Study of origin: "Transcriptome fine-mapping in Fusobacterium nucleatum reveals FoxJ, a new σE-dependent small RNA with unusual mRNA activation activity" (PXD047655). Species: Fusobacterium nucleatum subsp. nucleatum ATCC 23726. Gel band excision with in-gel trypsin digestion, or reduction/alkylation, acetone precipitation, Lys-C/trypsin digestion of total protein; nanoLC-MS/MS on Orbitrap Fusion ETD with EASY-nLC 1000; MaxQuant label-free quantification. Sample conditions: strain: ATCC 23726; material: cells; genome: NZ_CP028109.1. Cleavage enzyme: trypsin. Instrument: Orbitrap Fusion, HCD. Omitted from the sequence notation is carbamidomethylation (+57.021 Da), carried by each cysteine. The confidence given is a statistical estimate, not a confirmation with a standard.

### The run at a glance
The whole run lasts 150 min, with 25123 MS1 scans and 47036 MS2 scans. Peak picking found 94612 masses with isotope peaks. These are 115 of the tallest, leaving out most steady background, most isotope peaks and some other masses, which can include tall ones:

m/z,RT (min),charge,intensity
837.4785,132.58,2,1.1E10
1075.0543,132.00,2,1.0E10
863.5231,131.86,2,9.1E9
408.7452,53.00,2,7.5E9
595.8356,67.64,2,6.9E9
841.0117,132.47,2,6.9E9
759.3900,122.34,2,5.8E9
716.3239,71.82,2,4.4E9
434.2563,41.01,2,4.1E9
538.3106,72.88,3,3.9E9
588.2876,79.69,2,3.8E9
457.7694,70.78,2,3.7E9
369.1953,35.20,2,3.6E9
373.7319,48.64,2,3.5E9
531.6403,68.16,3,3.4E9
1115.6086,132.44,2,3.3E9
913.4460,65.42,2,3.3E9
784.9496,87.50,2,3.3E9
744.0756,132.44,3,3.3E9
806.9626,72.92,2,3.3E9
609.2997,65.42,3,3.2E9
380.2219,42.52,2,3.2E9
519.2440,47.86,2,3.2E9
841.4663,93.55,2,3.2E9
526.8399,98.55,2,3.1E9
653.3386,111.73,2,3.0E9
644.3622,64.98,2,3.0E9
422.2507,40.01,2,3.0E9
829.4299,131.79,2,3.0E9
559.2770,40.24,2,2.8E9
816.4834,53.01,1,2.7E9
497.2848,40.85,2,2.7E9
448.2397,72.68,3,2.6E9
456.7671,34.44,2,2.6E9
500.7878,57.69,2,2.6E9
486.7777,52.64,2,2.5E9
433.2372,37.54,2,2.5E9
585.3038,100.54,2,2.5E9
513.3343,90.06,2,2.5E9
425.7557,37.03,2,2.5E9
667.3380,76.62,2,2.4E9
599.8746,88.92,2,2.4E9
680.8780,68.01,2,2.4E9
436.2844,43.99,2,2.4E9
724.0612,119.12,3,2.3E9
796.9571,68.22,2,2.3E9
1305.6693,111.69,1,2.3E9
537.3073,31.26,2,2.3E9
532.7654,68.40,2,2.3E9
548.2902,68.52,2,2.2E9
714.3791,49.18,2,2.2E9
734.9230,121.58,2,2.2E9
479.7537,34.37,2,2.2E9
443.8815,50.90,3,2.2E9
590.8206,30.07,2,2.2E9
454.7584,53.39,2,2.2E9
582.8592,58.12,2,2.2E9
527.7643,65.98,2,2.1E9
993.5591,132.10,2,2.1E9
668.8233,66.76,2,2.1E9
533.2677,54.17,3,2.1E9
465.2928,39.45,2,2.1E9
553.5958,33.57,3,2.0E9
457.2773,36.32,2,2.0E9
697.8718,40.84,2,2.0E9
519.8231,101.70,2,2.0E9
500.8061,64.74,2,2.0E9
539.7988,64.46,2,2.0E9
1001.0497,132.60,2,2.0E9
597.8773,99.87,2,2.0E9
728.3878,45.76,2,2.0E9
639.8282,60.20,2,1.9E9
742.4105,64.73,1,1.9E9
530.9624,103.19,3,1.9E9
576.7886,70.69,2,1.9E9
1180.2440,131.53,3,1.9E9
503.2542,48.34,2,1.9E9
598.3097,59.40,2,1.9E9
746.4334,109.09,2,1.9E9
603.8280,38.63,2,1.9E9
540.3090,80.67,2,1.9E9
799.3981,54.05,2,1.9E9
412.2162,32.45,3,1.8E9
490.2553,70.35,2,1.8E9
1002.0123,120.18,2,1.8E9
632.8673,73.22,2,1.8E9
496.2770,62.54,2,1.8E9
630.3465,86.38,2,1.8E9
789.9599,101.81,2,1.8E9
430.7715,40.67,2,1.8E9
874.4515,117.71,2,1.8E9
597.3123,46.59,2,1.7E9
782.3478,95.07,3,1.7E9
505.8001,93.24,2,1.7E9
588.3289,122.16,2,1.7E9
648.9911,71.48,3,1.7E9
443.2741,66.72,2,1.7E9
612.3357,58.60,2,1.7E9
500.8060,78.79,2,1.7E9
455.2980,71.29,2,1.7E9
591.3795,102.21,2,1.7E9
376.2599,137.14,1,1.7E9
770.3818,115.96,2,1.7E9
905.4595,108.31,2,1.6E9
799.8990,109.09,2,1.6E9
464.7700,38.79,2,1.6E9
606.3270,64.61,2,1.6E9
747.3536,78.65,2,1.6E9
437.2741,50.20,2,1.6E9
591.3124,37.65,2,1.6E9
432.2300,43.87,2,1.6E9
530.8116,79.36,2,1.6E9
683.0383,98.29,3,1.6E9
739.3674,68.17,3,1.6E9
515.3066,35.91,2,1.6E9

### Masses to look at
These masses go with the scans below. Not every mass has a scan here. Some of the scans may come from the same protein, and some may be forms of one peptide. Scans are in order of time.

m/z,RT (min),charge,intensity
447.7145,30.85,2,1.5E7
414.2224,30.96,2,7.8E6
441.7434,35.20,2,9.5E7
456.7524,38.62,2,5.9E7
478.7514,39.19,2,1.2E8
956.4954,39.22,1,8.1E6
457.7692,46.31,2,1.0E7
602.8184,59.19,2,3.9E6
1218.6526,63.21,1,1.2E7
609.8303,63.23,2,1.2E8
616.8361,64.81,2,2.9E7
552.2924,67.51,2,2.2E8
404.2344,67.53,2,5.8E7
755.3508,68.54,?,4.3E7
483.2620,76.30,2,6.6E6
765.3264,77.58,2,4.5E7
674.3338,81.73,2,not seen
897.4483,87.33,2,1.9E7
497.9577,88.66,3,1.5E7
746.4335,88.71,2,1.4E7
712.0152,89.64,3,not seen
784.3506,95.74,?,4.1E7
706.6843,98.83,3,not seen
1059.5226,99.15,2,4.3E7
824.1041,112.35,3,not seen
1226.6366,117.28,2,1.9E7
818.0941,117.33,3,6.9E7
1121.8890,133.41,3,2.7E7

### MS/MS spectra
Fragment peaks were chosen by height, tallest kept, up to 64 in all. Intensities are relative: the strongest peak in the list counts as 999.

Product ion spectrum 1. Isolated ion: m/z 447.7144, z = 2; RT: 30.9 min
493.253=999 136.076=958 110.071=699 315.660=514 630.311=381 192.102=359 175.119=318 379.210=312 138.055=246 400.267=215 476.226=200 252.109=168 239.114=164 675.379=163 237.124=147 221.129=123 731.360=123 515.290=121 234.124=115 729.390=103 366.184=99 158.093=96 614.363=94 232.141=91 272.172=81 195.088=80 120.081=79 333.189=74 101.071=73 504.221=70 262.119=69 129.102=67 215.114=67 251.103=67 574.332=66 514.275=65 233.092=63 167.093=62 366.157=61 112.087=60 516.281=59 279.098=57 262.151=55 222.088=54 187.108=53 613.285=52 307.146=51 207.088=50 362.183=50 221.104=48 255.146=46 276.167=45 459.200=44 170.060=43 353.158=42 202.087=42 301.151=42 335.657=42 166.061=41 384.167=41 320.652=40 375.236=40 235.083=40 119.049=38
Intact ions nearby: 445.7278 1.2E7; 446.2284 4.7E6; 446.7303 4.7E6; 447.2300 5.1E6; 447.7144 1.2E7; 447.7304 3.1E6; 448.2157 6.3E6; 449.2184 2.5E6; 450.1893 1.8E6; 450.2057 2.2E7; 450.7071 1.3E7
Peak annotations: 175.12 y1; 232.14 y2; 379.21 y3; 493.25 y4; 630.31 y5; 315.66 y5^2; 731.36 y6; 366.18 y6^2; 158.09 y1-NH3; 215.11 y2-NH3; 362.18 y3-NH3; 476.23 y4-NH3; 613.29 y5-NH3; 307.15 y5-NH3^2; 384.17 b3-H2O; 237.12 a2; 221.10 internal TH-H2O; 234.12 internal NF-CO; 239.11 internal TH; 252.11 internal HN; 262.12 internal NF; 353.16 internal THN; 110.07 Imm-H; 112.09 Imm-R-NH3; 120.08 Imm-F; 136.08 Imm-Y
Call: YTHNFGR [secure]

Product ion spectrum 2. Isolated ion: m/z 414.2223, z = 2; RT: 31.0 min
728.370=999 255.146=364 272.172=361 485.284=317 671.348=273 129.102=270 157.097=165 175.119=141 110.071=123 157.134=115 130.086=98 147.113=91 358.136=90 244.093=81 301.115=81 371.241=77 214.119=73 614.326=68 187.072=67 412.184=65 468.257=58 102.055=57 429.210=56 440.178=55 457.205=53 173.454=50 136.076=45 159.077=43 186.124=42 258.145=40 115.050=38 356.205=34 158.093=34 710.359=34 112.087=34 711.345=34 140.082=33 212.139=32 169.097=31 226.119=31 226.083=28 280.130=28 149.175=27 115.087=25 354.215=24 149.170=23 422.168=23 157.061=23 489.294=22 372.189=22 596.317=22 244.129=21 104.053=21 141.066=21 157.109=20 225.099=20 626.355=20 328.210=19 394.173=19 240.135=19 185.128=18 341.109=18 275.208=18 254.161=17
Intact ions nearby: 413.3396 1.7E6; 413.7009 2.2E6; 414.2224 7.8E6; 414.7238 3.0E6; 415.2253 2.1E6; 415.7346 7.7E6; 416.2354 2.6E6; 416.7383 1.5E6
Peak annotations: 175.12 y1; 272.17 y2; 371.24 y3; 485.28 y4; 614.33 y5; 671.35 y6; 728.37 y7; 157.10 b2; 214.12 b3; 457.21 b5; 157.11 y1-H2O; 158.09 y1-NH3; 254.16 y2-H2O; 255.15 y2-NH3; 354.22 y3-NH3; 468.26 y4-NH3; 596.32 y5-H2O; 710.36 y7-H2O; 711.35 y7-NH3; 440.18 b5-NH3; 129.10 a2; 186.12 a3; 429.21 a5; 115.05 internal GG; 159.08 internal GE-CO; 187.07 internal GE; 226.08 internal EN-H2O; 244.09 internal EN; 301.12 internal GEN; 358.14 internal GGEN; 102.06 Imm-E; 112.09 Imm-R-NH3
Call: VGGENVPR [secure]

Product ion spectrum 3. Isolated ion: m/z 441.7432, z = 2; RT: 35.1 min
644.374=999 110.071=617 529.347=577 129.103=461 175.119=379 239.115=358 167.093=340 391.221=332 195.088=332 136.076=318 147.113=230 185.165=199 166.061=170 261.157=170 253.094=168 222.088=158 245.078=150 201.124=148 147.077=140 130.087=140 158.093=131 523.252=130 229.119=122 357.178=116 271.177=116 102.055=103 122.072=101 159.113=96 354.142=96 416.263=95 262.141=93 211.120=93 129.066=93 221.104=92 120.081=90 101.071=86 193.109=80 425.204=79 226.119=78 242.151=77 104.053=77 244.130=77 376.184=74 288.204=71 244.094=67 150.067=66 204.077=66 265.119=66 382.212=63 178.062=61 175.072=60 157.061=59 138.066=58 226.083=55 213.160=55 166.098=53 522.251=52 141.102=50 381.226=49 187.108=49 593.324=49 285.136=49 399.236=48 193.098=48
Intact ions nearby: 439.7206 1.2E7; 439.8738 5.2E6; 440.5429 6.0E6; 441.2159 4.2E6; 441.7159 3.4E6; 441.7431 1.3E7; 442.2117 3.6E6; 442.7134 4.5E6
Peak annotations: 175.12 y1; 288.20 y2; 416.26 y3; 529.35 y4; 644.37 y5; 391.22 y6^2; 239.12 b2; 354.14 b3; 158.09 y1-NH3; 271.18 y2-NH3; 399.24 y3-NH3; 382.21 y6-H2O^2; 221.10 b2-H2O; 211.12 a2; 201.12 internal DL-CO; 229.12 internal DL; 242.15 internal LQ; 253.09 internal HD; 357.18 internal DLQ; 101.07 Imm-Q; 110.07 Imm-H
Call: THDLQLR [favoured] / THDIQLR [outside chance]

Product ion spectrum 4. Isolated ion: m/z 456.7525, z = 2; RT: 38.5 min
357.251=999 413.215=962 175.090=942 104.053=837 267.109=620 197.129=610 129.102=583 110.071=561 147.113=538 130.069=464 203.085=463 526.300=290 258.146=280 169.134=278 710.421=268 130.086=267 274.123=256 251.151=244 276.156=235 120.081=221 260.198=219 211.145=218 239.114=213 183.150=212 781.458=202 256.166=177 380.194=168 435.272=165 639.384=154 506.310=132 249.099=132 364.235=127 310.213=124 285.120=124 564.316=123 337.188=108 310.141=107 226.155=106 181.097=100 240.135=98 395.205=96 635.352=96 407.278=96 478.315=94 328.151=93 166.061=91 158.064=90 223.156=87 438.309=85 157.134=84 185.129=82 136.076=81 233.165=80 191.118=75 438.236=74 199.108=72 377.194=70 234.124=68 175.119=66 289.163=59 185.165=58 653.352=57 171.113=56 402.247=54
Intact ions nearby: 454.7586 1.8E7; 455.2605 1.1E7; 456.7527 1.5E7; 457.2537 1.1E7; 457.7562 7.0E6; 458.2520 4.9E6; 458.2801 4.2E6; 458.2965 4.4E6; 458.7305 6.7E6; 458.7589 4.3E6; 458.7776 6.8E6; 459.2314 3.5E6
Peak annotations: 147.11 y1; 276.16 y2; 413.22 y3; 526.30 y4; 639.38 y5; 710.42 y6; 781.46 y7; 203.09 b2; 274.12 b3; 129.10 y1-H2O; 130.09 y1-NH3; 258.15 y2-H2O; 395.21 y3-H2O; 175.09 a2; 157.13 internal AL-CO; 185.13 internal AL; 223.16 internal IH-CO; 239.11 internal HE-CO; 249.10 internal HE-H2O; 251.15 internal IH; 256.17 internal AAL; 267.11 internal HE; 364.24 internal LIH; 380.19 internal IHE; 435.27 internal ALIH; 104.05 Imm-M; 110.07 Imm-H
Call: MAALIHEK [secure]

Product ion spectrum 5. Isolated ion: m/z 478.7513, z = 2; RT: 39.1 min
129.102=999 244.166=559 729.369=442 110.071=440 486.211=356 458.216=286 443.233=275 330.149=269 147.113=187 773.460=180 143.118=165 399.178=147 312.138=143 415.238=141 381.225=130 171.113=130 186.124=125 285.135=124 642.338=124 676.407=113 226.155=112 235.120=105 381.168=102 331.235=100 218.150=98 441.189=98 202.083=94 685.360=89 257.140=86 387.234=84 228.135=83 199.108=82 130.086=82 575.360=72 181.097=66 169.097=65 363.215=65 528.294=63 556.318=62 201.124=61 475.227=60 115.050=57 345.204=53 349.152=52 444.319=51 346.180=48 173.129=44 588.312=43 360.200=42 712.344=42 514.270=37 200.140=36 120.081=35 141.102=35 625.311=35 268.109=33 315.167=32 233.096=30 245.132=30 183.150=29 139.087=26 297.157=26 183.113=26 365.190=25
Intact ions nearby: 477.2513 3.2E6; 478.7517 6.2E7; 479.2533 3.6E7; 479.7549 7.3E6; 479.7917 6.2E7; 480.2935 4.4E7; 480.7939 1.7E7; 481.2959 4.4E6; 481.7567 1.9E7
Peak annotations: 147.11 y1; 244.17 y2; 381.23 y3; 528.29 y4; 642.34 y5; 729.37 y6; 365.19 y6^2; 115.05 b2; 228.14 b3; 315.17 b4; 129.10 y1-H2O; 130.09 y1-NH3; 226.16 y2-H2O; 363.22 y3-H2O; 625.31 y5-NH3; 712.34 y6-NH3; 297.16 b4-H2O; 200.14 a3; 349.15 internal SNF; 399.18 internal NFH; 486.21 internal SNFH; 110.07 Imm-H; 120.08 Imm-F
Call: GGLSNFHPK [secure]

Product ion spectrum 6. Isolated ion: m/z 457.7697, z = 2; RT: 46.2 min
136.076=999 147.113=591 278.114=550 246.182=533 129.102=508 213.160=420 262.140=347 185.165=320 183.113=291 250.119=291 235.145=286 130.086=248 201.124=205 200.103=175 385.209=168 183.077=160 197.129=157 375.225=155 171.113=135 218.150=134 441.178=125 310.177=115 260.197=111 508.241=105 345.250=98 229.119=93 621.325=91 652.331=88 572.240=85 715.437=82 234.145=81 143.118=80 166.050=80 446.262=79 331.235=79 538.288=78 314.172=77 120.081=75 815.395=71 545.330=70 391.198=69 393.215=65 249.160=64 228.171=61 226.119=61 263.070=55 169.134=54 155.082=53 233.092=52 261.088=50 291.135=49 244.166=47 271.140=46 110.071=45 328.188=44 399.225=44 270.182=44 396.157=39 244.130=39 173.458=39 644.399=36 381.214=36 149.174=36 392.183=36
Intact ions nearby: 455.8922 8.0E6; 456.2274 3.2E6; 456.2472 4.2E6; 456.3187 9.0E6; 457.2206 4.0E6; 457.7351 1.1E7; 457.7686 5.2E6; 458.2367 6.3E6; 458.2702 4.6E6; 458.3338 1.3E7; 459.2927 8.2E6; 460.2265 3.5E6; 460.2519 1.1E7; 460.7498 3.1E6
Peak annotations: 147.11 y1; 218.15 y2; 331.24 y3; 446.26 y4; 545.33 y5; 644.40 y6; 715.44 y7; 200.10 b2; 271.14 b3; 129.10 y1-H2O; 130.09 y1-NH3; 201.12 y2-NH3; 183.08 b2-NH3
Call: AQAVVDIAK [secure]
Probably mixed in: VYNYIDK, charge 2, m/z 457.74; its peaks: 262.14 y2; 375.23 y3; 538.29 y4; 652.33 y5; 815.40 y6

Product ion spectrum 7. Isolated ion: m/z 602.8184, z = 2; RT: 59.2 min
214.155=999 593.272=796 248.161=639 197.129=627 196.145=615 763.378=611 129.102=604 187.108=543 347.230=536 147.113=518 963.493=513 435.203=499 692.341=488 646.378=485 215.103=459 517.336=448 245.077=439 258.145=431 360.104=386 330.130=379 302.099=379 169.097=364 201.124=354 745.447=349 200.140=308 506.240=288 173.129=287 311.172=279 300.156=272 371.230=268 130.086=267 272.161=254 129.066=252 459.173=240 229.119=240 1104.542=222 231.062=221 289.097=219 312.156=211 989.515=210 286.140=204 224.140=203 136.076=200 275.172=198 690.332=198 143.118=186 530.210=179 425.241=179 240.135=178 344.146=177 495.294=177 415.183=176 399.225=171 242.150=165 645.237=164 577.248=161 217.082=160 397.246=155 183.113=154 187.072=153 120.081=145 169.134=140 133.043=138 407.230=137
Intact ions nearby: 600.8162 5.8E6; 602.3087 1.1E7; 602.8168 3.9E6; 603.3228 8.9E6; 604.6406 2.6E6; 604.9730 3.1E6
Peak annotations: 147.11 y1; 275.17 y2; 435.20 y3; 506.24 y4; 593.27 y5; 692.34 y6; 763.38 y7; 963.49 y9; 242.15 b2; 129.10 y1-H2O; 130.09 y1-NH3; 258.15 y2-NH3; 224.14 b2-H2O; 311.17 b3-H2O; 312.16 b3-NH3; 425.24 b4-NH3; 495.29 b5-H2O; 214.16 a2; 272.16 internal SLA; 371.23 internal SLAV; 133.04 Imm-C(cam)
Call: QISLAVSACQK [probable]
Probably mixed in: VDDEVEGIVTK, charge 2, m/z 602.31; its peaks: 215.10 b2; 248.16 y2; 330.13 b3; 347.23 y3; 459.17 b4; 517.34 y5; 646.38 y6; 745.45 y7; 989.52 y9; 1104.54 y10

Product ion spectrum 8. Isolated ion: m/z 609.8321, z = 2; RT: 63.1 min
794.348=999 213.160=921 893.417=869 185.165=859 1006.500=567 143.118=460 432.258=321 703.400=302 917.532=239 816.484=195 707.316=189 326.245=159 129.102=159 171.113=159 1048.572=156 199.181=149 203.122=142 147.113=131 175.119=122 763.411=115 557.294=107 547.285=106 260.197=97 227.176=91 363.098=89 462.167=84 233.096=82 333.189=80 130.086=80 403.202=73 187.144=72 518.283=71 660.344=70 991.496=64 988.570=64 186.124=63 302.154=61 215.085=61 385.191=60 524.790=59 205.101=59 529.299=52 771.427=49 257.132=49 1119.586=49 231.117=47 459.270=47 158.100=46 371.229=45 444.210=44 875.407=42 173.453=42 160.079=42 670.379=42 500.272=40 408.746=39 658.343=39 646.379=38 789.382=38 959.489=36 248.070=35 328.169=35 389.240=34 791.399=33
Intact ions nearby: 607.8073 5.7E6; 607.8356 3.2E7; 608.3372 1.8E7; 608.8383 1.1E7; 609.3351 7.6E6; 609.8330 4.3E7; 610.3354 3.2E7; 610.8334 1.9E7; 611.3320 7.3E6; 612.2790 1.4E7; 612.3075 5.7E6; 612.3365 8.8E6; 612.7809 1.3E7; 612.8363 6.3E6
Peak annotations: 175.12 y1; 333.19 y3; 432.26 y4; 547.29 y5; 707.32 y6; 794.35 y7; 893.42 y8; 1006.50 y9; 1119.59 y10; 213.16 b2; 326.25 b3; 875.41 y8-H2O; 185.17 a2; 143.12 internal VA-CO; 171.11 internal VA; 199.18 internal LI-CO; 227.18 internal LI; 248.07 internal SC; 363.10 internal SCD; 462.17 internal VSCD
Call: VLIVSCDVASR [secure]

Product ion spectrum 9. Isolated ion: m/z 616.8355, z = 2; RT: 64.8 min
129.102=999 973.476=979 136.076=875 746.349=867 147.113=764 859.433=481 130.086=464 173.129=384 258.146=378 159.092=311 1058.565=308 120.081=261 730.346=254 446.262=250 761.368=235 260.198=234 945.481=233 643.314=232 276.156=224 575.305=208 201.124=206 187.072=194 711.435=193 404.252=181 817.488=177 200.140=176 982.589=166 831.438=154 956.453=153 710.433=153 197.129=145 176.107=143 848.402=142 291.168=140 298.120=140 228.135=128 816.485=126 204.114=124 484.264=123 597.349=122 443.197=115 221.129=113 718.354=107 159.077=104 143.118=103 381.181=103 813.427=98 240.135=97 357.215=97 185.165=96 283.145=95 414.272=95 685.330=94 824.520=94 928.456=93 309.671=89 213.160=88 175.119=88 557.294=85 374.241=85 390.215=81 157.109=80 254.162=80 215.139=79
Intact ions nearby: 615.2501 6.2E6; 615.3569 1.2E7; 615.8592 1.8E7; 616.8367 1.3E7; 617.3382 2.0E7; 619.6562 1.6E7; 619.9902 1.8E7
Peak annotations: 147.11 y1; 260.20 y2; 374.24 y3; 254.16 b2; 746.35 b6; 859.43 b7; 973.48 b8; 129.10 y1-H2O; 130.09 y1-NH3; 357.22 y3-NH3; 484.26 b4-H2O; 956.45 b8-NH3; 718.35 a6; 831.44 a7; 945.48 a8; 120.08 Imm-F
Call: RPTFDELNIK [secure]

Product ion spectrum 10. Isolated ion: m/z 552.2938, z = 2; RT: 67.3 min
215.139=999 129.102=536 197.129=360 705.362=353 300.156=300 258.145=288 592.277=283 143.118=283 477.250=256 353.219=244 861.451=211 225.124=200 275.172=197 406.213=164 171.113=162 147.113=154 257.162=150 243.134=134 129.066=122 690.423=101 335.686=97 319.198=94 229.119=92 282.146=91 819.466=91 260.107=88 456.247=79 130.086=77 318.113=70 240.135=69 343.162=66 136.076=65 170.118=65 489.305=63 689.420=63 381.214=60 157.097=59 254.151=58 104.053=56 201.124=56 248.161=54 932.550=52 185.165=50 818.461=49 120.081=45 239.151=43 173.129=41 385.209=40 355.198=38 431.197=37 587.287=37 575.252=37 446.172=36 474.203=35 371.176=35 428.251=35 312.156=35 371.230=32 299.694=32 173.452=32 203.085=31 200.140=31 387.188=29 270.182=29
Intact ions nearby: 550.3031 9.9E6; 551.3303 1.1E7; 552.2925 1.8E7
Peak annotations: 147.11 y1; 275.17 y2; 406.21 y3; 477.25 y4; 592.28 y5; 705.36 y6; 861.45 y8; 243.13 b2; 300.16 b3; 129.10 y1-H2O; 130.09 y1-NH3; 257.16 y2-H2O; 258.15 y2-NH3; 575.25 y5-NH3; 225.12 b2-H2O; 282.15 b3-H2O; 381.21 b4-H2O; 215.14 a2; 157.10 internal GV; 201.12 internal ID-CO; 203.09 internal AM; 229.12 internal ID; 260.11 internal MQ; 270.18 internal IGV; 318.11 internal DAM; 385.21 internal GVID; 431.20 internal IDAM; 446.17 internal DAMQ; 104.05 Imm-M
Call: EIGVIDAMQK [secure]
Probably mixed in: AVIESIGIATK, charge 2, m/z 551.33; its peaks: 171.11 b2; 248.16 y2; 319.20 y3; 489.31 y5; 689.42 y7; 818.46 y8

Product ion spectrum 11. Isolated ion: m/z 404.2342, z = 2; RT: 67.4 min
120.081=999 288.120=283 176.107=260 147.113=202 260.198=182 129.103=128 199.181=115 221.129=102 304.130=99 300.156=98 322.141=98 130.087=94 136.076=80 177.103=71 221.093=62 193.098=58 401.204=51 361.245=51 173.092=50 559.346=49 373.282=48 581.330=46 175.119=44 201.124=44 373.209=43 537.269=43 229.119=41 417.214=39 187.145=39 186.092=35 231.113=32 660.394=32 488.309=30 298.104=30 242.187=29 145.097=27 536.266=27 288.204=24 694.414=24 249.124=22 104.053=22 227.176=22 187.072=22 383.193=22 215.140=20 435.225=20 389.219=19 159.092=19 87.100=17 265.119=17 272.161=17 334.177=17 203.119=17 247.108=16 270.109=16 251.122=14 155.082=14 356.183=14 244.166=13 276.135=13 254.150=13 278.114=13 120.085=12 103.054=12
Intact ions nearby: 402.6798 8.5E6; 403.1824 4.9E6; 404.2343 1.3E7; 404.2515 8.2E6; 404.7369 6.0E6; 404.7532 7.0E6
Peak annotations: 147.11 y1; 260.20 y2; 373.28 y3; 488.31 y4; 559.35 y5; 660.39 y6; 249.12 b2; 129.10 y1-H2O; 130.09 y1-NH3; 242.19 y2-H2O; 231.11 b2-H2O; 221.13 a2; 145.10 internal TA-CO; 155.08 internal TA-H2O; 173.09 internal TA; 187.07 internal AD; 199.18 internal LL-CO; 201.12 internal DL-CO; 227.18 internal LL; 229.12 internal DL; 270.11 internal TAD-H2O; 288.12 internal TAD; 300.16 internal ADL; 401.20 internal TADL; 120.08 Imm-F
Call: FTADLLK [secure]

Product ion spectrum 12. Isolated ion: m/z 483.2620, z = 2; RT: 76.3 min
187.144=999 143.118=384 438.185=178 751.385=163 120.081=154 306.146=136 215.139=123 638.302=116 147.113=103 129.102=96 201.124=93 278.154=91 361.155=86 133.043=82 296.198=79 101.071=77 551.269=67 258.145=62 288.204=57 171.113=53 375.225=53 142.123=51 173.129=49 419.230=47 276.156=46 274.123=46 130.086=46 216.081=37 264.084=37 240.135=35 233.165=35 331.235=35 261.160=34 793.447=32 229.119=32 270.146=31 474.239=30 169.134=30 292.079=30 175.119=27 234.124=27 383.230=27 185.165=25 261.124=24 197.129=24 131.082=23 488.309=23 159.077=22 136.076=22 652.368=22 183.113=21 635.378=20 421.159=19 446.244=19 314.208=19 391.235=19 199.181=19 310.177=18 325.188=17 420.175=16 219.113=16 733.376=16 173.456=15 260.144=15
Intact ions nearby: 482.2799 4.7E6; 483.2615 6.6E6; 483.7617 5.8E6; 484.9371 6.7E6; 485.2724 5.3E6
Peak annotations: 147.11 y1; 278.15 y2; 438.19 y3; 551.27 y4; 638.30 y5; 751.39 y6; 215.14 b2; 129.10 y1-H2O; 130.09 y1-NH3; 260.14 y2-H2O; 261.12 y2-NH3; 420.18 y3-H2O; 421.16 y3-NH3; 733.38 y6-H2O; 197.13 b2-H2O; 187.14 a2; 173.13 internal LS-CO; 183.11 internal LS-H2O; 201.12 internal LS; 264.08 internal CM-CO; 274.12 internal LC; 292.08 internal CM; 296.20 internal ILS-H2O; 314.21 internal ILS; 361.16 internal SLC; 474.24 internal LSLC; 133.04 Imm-C(cam)
Call: TILSLCMK [secure]
Probably mixed in: GISAFIVEK, charge 2, m/z 482.28; its peaks: 171.11 b2; 258.15 b3; 276.16 y2; 375.23 y3; 488.31 y4; 635.38 y5; 793.45 y7

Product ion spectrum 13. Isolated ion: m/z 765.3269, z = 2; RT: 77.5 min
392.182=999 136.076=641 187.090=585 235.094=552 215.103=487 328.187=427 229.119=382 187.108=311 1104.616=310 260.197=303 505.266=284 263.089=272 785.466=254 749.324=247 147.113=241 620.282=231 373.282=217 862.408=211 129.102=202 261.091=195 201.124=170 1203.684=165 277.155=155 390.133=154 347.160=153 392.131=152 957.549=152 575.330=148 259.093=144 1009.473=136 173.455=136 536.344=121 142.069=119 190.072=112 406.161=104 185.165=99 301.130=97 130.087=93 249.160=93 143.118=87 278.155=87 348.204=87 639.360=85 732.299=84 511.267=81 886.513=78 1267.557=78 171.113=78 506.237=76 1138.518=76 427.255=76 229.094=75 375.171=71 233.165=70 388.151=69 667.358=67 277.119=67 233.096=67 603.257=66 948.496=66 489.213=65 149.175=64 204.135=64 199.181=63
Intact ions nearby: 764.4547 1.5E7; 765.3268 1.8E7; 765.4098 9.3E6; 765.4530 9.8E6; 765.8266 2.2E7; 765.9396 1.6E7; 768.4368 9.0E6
Peak annotations: 147.11 y1; 278.16 y2; 506.24 y4; 620.28 y5; 749.32 y6; 375.17 y6^2; 862.41 y7; 1009.47 y8; 1138.52 y9; 1267.56 y10; 263.09 b2; 392.13 b3; 129.10 y1-H2O; 130.09 y1-NH3; 489.21 y4-NH3; 603.26 y5-NH3; 732.30 y6-NH3; 235.09 a2; 388.15 internal EEF-H2O; 390.13 internal MEE; 406.16 internal EEF
Call: MMEEFLENNNMK [secure]
Probably mixed in: DVIVFATPLHYKK, charge 2, m/z 765.94; its peaks: 215.10 b2; 328.19 b3; 427.26 b4; 575.33 y4; 785.47 y6; 886.51 y7; 957.55 y8; 1104.62 y9; 1203.68 y10

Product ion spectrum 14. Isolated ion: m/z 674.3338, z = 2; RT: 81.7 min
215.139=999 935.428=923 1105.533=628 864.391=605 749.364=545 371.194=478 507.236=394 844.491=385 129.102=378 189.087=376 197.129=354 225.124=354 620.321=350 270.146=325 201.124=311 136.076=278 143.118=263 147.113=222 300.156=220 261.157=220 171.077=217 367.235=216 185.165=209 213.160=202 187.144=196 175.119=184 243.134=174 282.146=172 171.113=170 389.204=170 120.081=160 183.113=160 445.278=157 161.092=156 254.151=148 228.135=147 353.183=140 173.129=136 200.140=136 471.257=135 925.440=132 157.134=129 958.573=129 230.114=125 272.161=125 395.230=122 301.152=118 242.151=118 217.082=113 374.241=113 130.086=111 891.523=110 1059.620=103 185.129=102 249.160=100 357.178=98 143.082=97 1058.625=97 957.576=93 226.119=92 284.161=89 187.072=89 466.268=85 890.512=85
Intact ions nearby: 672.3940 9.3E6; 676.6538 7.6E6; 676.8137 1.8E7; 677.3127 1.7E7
Peak annotations: 175.12 y1; 507.24 y5; 620.32 y6; 749.36 y7; 864.39 y8; 935.43 y9; 1105.53 y11; 243.13 b2; 300.16 b3; 225.12 b2-H2O; 282.15 b3-H2O; 395.23 b4-H2O; 466.27 b5-H2O; 215.14 a2; 272.16 a3; 143.12 internal IG-CO; 157.13 internal LA-CO; 171.11 internal IG; 185.13 internal LA; 187.07 internal AD; 242.15 internal GLA; 357.18 internal GLAD
Call: EIGLADELGSGMR [secure]
Probably mixed in: STVTIGLTQALNK, charge 2, m/z 673.39; its peaks: 147.11 y1; 189.09 b2; 261.16 y2; 374.24 y3; 389.20 b4; 445.28 y4; 844.49 y8; 957.58 y9; 1058.63 y10

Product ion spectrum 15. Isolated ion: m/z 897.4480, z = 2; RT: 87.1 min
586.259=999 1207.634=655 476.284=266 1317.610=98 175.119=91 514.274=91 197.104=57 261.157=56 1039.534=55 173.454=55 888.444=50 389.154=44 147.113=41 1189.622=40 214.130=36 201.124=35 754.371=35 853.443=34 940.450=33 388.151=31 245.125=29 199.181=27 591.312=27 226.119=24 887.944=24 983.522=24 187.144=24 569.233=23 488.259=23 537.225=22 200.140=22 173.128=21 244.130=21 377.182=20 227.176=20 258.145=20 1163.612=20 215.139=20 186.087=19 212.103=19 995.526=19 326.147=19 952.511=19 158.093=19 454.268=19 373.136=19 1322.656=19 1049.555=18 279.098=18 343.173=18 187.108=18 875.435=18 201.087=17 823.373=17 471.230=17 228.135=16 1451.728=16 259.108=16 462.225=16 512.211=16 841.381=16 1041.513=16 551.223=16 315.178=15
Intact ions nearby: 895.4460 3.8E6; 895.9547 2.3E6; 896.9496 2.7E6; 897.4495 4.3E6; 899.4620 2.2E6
Peak annotations: -
Call: unidentified
Several fragments fit a peptide of similar m/z: GREGADPASVVYDTLSR, charge 2, m/z 896.95; its peaks: 175.12 y1; 214.13 b2; 343.17 b3; 471.23 b5; 476.28 y4; 586.26 b6; 591.31 y5; 754.37 y6; 841.38 b9; 853.44 y7; 940.45 b10; 952.51 y8; 1207.63 y11; 1317.61 b13; 1322.66 y12

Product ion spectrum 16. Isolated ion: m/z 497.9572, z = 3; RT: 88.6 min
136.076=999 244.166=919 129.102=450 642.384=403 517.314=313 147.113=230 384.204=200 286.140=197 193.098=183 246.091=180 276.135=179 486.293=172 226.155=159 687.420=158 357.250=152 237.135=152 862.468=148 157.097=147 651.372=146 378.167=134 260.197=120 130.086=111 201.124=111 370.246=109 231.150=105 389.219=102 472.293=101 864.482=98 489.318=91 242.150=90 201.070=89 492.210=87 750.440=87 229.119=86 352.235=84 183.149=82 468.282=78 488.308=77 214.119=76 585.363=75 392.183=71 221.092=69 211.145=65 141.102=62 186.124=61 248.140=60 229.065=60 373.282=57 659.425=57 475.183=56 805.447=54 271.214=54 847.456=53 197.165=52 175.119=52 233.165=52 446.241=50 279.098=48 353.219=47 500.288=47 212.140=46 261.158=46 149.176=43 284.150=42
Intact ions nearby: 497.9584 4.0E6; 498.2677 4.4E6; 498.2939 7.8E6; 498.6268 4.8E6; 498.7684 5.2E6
Peak annotations: 147.11 y1; 244.17 y2; 357.25 y3; 486.29 y4; 585.36 y5; 642.38 y6; 805.45 y7; 862.47 y8; 370.25 b3; 517.31 b4; 687.42 b6; 129.10 y1-H2O; 130.09 y1-NH3; 226.16 y2-H2O; 468.28 y4-H2O; 352.24 b3-H2O; 353.22 b3-NH3; 500.29 b4-NH3; 489.32 a4; 659.43 a6; 157.10 internal GV; 183.15 internal LP-CO; 193.10 internal GY-CO; 201.12 internal VE-CO; 211.15 internal LP; 221.09 internal GY; 229.12 internal VE; 233.17 internal FI-CO; 242.15 internal IQ; 248.14 internal QF-CO; 261.16 internal FI; 276.14 internal QF; 286.14 internal GVE; 389.22 internal IQF; 446.24 internal QFIG; 136.08 Imm-Y
Call: KIQFIGYGVELPK [secure]

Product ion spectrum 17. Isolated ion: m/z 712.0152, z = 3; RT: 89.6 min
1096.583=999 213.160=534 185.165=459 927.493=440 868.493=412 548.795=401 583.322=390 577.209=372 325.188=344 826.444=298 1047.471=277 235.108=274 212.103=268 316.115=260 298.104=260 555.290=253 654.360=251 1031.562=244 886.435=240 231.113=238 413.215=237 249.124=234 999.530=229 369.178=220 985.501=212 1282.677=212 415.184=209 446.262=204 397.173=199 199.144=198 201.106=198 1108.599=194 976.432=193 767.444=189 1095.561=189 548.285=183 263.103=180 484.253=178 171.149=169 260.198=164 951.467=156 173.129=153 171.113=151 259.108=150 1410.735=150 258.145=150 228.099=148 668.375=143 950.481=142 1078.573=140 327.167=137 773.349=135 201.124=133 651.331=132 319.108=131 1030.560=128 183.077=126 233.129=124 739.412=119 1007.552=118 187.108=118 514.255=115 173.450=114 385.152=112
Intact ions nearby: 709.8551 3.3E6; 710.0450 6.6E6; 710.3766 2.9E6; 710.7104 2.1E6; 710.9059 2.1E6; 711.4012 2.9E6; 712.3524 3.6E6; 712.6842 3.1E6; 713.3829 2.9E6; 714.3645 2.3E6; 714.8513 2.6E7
Peak annotations: 446.26 y4; 583.32 y5; 654.36 y6; 767.44 y7; 868.49 y8; 999.53 y9; 1096.58 y10; 548.80 y10^2; 1282.68 y12; 258.15 y2-H2O; 1078.57 y10-H2O; 259.11 b2-H2O; 577.21 b5-H2O; 249.12 a2; 319.11 internal GNM[Oxidation]; 651.33 internal PMTLAH
Call: EFGNM[Oxidation]VSASVPMTLAHGLEK [probable]
Probably mixed in: EADVVVIGAGGAGLTSAIAAHEK, charge 3, m/z 712.72; its peaks: 316.12 b3; 413.22 y3; 415.18 b4; 484.25 y4; 514.26 b5; 555.29 y5; 668.38 y6; 739.41 y7; 826.44 y8; 927.49 y9; 1410.74 y16

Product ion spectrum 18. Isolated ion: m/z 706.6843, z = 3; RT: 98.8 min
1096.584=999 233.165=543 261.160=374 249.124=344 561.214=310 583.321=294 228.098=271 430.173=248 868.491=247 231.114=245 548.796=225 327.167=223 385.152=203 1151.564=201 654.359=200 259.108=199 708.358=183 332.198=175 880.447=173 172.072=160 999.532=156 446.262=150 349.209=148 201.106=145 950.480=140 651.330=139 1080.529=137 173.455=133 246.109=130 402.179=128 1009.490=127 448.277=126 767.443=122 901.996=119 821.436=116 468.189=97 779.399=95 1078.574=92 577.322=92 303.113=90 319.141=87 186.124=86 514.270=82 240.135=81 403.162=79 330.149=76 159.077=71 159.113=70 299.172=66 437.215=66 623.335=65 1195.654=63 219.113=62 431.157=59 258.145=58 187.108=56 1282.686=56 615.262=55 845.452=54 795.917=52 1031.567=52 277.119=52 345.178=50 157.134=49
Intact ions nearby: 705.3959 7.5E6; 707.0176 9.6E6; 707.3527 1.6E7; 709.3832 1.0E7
Against scan 17, the neutral mass is about 15.99 Da lighter. The peaks in common include scan 17's y5, y6, y7, y8, y9, y10, y10^2 and y12.
Peak annotations: 446.26 y4; 583.32 y5; 654.36 y6; 767.44 y7; 868.49 y8; 999.53 y9; 1096.58 y10; 548.80 y10^2; 1195.65 y11; 1282.69 y12; 277.12 b2; 258.15 y2-H2O; 1078.57 y10-H2O; 259.11 b2-H2O; 430.17 b4-H2O; 431.16 b4-NH3; 561.21 b5-H2O; 249.12 a2; 228.10 internal SAS-H2O; 246.11 internal SAS; 303.11 internal GNM; 319.14 internal FGN; 330.15 internal PMT; 345.18 internal VSAS; 402.18 internal GNMV; 437.22 internal HGLE; 514.27 internal PMTLA; 651.33 internal PMTLAH
Call: EFGNMVSASVPMTLAHGLEK [secure]

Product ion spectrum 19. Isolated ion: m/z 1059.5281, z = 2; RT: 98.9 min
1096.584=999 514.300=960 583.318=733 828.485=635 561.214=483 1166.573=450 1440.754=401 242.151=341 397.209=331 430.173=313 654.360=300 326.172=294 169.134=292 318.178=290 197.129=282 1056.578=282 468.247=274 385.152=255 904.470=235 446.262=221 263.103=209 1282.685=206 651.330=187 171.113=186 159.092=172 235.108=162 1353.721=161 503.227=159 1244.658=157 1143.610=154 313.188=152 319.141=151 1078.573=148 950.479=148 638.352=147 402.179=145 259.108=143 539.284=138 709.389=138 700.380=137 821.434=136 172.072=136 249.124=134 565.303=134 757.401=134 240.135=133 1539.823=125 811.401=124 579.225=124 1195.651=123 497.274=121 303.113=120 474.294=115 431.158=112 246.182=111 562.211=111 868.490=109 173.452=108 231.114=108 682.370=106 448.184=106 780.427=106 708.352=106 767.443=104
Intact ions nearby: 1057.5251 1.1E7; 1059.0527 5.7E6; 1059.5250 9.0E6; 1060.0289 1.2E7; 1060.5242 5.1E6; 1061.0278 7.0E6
Same neutral mass as scan 18, in a different charge state and at about the same time. The peaks in common include scan 18's y4, y5, y6, y7, y8, y10, y11 and y12.
Peak annotations: 446.26 y4; 583.32 y5; 654.36 y6; 767.44 y7; 868.49 y8; 1096.58 y10; 1195.65 y11; 1282.69 y12; 1353.72 y13; 1440.75 y14; 1539.82 y15; 448.18 b4; 579.23 b5; 1078.57 y10-H2O; 259.11 b2-H2O; 430.17 b4-H2O; 431.16 b4-NH3; 561.21 b5-H2O; 249.12 a2; 303.11 internal GNM; 319.14 internal FGN; 402.18 internal GNMV; 651.33 internal PMTLAH
Call: EFGNMVSASVPMTLAHGLEK [probable]

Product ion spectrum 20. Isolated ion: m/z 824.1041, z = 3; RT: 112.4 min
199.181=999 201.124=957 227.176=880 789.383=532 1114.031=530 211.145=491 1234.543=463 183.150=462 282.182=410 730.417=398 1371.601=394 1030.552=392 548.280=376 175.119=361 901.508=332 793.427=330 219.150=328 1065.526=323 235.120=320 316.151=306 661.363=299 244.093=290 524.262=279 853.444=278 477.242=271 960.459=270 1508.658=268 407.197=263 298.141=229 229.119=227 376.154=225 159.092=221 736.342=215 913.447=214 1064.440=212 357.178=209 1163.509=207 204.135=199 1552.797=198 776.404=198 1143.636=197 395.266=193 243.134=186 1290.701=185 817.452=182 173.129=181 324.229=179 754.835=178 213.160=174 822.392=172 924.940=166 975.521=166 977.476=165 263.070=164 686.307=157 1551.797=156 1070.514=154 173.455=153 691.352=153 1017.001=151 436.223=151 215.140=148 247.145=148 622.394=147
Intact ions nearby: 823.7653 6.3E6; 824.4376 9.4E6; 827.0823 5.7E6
Peak annotations: 407.20 y3; 730.42 y6; 1551.80 y14; 776.40 y14^2; 201.12 b2; 316.15 b3; 298.14 b3-H2O; 173.13 a2; 1552.80 y14 iso1
Call: ISDIDM[Oxidation]LIPHQASVAMPLIMEK as its M+2 isotope [uncertain]

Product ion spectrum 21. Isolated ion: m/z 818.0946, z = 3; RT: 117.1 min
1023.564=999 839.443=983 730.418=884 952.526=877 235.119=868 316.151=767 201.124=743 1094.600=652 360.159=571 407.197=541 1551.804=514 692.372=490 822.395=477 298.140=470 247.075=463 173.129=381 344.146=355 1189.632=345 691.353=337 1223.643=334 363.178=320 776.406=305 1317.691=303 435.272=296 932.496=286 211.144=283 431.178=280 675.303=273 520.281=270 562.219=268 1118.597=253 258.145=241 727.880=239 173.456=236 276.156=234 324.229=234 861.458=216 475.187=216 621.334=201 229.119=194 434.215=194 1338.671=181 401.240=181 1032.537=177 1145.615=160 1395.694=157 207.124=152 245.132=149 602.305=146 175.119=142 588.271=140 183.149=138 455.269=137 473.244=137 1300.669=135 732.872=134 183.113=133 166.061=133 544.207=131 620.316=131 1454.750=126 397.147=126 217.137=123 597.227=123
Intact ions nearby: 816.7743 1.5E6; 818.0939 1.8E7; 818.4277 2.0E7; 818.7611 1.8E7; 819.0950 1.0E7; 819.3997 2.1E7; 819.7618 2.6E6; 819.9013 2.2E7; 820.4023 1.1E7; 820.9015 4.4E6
Peak annotations: 276.16 y2; 407.20 y3; 520.28 y4; 730.42 y6; 861.46 y7; 932.50 y8; 1118.60 y10; 1189.63 y11; 1317.69 y12; 1454.75 y13; 727.88 y13^2; 1551.80 y14; 776.41 y14^2; 201.12 b2; 316.15 b3; 675.30 b6; 258.15 y2-H2O; 1300.67 y12-NH3; 183.11 b2-H2O; 298.14 b3-H2O; 173.13 a2; 324.23 internal LIP; 344.15 internal DID; 360.16 internal IDM; 363.18 internal PHQ; 431.18 internal SDID; 434.22 internal PHQA; 455.27 internal MLIP; 473.24 internal IDML; 475.19 internal DIDM; 620.32 internal PHQASV
Call: ISDIDMLIPHQASVAMPLIMEK [secure]

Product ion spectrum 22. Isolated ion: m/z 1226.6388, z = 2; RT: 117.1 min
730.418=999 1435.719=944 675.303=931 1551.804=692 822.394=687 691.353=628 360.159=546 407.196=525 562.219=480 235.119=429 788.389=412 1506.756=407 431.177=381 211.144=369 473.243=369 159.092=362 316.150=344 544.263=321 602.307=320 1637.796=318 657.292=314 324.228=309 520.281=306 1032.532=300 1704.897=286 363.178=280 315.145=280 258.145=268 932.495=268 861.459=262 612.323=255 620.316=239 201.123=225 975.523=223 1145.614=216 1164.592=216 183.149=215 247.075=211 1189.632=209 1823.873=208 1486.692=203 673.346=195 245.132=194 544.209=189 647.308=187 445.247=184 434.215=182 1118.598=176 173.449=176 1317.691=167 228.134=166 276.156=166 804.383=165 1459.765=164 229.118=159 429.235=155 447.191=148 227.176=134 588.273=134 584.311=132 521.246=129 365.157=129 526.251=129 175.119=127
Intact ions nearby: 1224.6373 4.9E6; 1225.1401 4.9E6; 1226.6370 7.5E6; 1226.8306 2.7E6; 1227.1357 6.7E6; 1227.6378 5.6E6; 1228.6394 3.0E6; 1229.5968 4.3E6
Same neutral mass as scan 21, in a different charge state and at about the same time. Shared peaks include scan 21's y4, y6, y7, y8, y10, y11, y12 and y14.
Peak annotations: 276.16 y2; 407.20 y3; 520.28 y4; 730.42 y6; 861.46 y7; 932.50 y8; 1118.60 y10; 1189.63 y11; 1317.69 y12; 1551.80 y14; 201.12 b2; 316.15 b3; 429.24 b4; 544.26 b5; 675.30 b6; 788.39 b7; 258.15 y2-H2O; 526.25 b5-H2O; 657.29 b6-H2O; 647.31 a6; 324.23 internal LIP; 360.16 internal IDM; 363.18 internal PHQ; 431.18 internal SDID; 434.22 internal PHQA; 473.24 internal IDML; 521.25 internal PHQAS; 584.31 internal PLIME; 620.32 internal PHQASV
Call: ISDIDMLIPHQASVAMPLIMEK [secure]
Probably mixed in: WGATTLWMAPAYEGTGVIAGSASR, charge 2, m/z 1227.10; its peaks: 175.12 y1; 315.15 b3; 975.52 y11; 1435.72 y15; 1506.76 y16; 1637.80 y17; 1823.87 y18

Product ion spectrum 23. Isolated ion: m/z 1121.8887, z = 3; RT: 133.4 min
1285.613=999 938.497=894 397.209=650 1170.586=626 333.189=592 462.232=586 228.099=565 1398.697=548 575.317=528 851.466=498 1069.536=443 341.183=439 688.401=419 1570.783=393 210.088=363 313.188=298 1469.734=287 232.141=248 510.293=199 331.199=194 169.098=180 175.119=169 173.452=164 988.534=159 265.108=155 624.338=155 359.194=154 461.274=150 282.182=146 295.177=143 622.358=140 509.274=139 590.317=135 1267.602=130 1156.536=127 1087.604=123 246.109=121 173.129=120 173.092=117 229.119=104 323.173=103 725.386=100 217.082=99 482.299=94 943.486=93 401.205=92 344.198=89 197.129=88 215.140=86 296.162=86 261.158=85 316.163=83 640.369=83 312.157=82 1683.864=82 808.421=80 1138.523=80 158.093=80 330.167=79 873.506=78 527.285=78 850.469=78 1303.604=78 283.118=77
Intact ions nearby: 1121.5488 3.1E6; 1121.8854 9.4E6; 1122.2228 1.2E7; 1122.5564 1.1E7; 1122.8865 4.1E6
Peak annotations: 175.12 y1; 232.14 y2; 333.19 y3; 462.23 y4; 575.32 y5; 688.40 y6; 851.47 y7; 938.50 y8; 1069.54 y9; 1170.59 y10; 1285.61 y11; 1398.70 y12; 1469.73 y13; 1570.78 y14; 1683.86 y15; 246.11 b3; 359.19 b4; 527.29 b6; 640.37 b7; 158.09 y1-NH3; 316.16 y3-NH3; 1267.60 y11-H2O; 228.10 b3-H2O; 341.18 b4-H2O; 509.27 b6-H2O; 622.36 b7-H2O; 850.47 b9-H2O; 331.20 a4; 169.10 internal PA; 173.09 internal TA; 197.13 internal IT-H2O; 215.14 internal IT; 217.08 internal DT; 229.12 internal LD; 282.18 internal IPA; 312.16 internal LDT-H2O; 330.17 internal LDT; 397.21 internal PALD; 401.21 internal TALD; 510.29 internal PALDI; 624.34 internal PALDIN
Call: GTSIPALDINTTCTSFITALDTMSYLLETGR as its M+1 isotope [probable] / GTSIPALDIN[Deamidated]TTCTSFITALDTMSYLLETGR [outside chance]

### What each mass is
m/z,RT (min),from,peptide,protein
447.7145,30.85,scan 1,YTHNFGR,Outer membrane protein beta-barrel domain-containing protein (D5RD48)
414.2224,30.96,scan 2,VGGENVPR,Divergent AAA domain protein (D5RC36)
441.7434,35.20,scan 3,THDLQLR (I or L uncertain),Outer membrane protein beta-barrel domain-containing protein (D5RD48)
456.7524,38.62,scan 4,MAALIHEK,fabH2
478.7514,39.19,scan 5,GGLSNFHPK,fabH2
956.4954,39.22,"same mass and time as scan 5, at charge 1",GGLSNFHPK,fabH2
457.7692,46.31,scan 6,AQAVVDIAK,"ABC transporter, substrate-binding protein (D5REP8)"
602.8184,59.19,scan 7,QISLAVSACQK,fabH2
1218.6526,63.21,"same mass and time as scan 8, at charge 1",VLIVSCDVASR,fabH2
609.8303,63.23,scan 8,VLIVSCDVASR,fabH2
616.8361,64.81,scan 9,RPTFDELNIK,Outer membrane protein beta-barrel domain-containing protein (D5RD48)
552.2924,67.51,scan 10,EIGVIDAMQK,fabH2
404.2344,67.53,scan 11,FTADLLK,"ABC transporter, substrate-binding protein (D5REP8)"
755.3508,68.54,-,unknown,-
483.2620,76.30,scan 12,TILSLCMK,fabH2
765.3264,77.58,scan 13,MMEEFLENNNMK,fabH2
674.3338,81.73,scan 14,EIGLADELGSGMR,Divergent AAA domain protein (D5RC36)
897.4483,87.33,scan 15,unknown,-
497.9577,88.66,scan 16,KIQFIGYGVELPK,fabH2
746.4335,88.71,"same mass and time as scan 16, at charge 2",KIQFIGYGVELPK,fabH2
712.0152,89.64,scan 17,EFGNM[Oxidation]VSASVPMTLAHGLEK,fabH2
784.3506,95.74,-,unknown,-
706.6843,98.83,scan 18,EFGNMVSASVPMTLAHGLEK,fabH2
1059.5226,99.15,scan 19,EFGNMVSASVPMTLAHGLEK,fabH2
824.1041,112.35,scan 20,ISDIDM[Oxidation]LIPHQASVAMPLIMEK as its M+2 isotope (only a guess),"fabH2, if the peptide is right"
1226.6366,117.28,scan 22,ISDIDMLIPHQASVAMPLIMEK,fabH2
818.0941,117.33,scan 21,ISDIDMLIPHQASVAMPLIMEK,fabH2
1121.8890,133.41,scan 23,GTSIPALDINTTCTSFITALDTMSYLLETGR as its M+1 isotope,fabH2

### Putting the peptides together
- Scans 1, 3 and 9: 3 peptides of Outer membrane protein beta-barrel domain-containing protein (HMPREF0397_1133, D5RD48). These scans cover residues 32-38, 58-67 and 106-112 of its 268 residues.
- Scans 2 and 14: 2 peptides of Divergent AAA domain protein (HMPREF0397_0771, D5RC36). These scans cover residues 348-360 and 396-403 of its 477 residues.
- Scans 4, 5, 7, 8, 10, 12, 13, 16, 17, 18, 19, 21, 22 and 23: 11 peptides of 3-oxoacyl-(Acyl carrier protein) synthase III (fabH2, D5RCS7). These scans cover residues 3-15, 34-44, 73-80, 84-114, 118-128, 156-165, 178-186, 204-211, 216-249 and 263-282 of its 309 residues. Scan 20 may belong here too.
- Scans 6 and 11: 2 peptides of ABC transporter, substrate-binding protein (HMPREF0397_1683, D5REP8). These scans cover residues 93-101 and 185-191 of its 310 residues.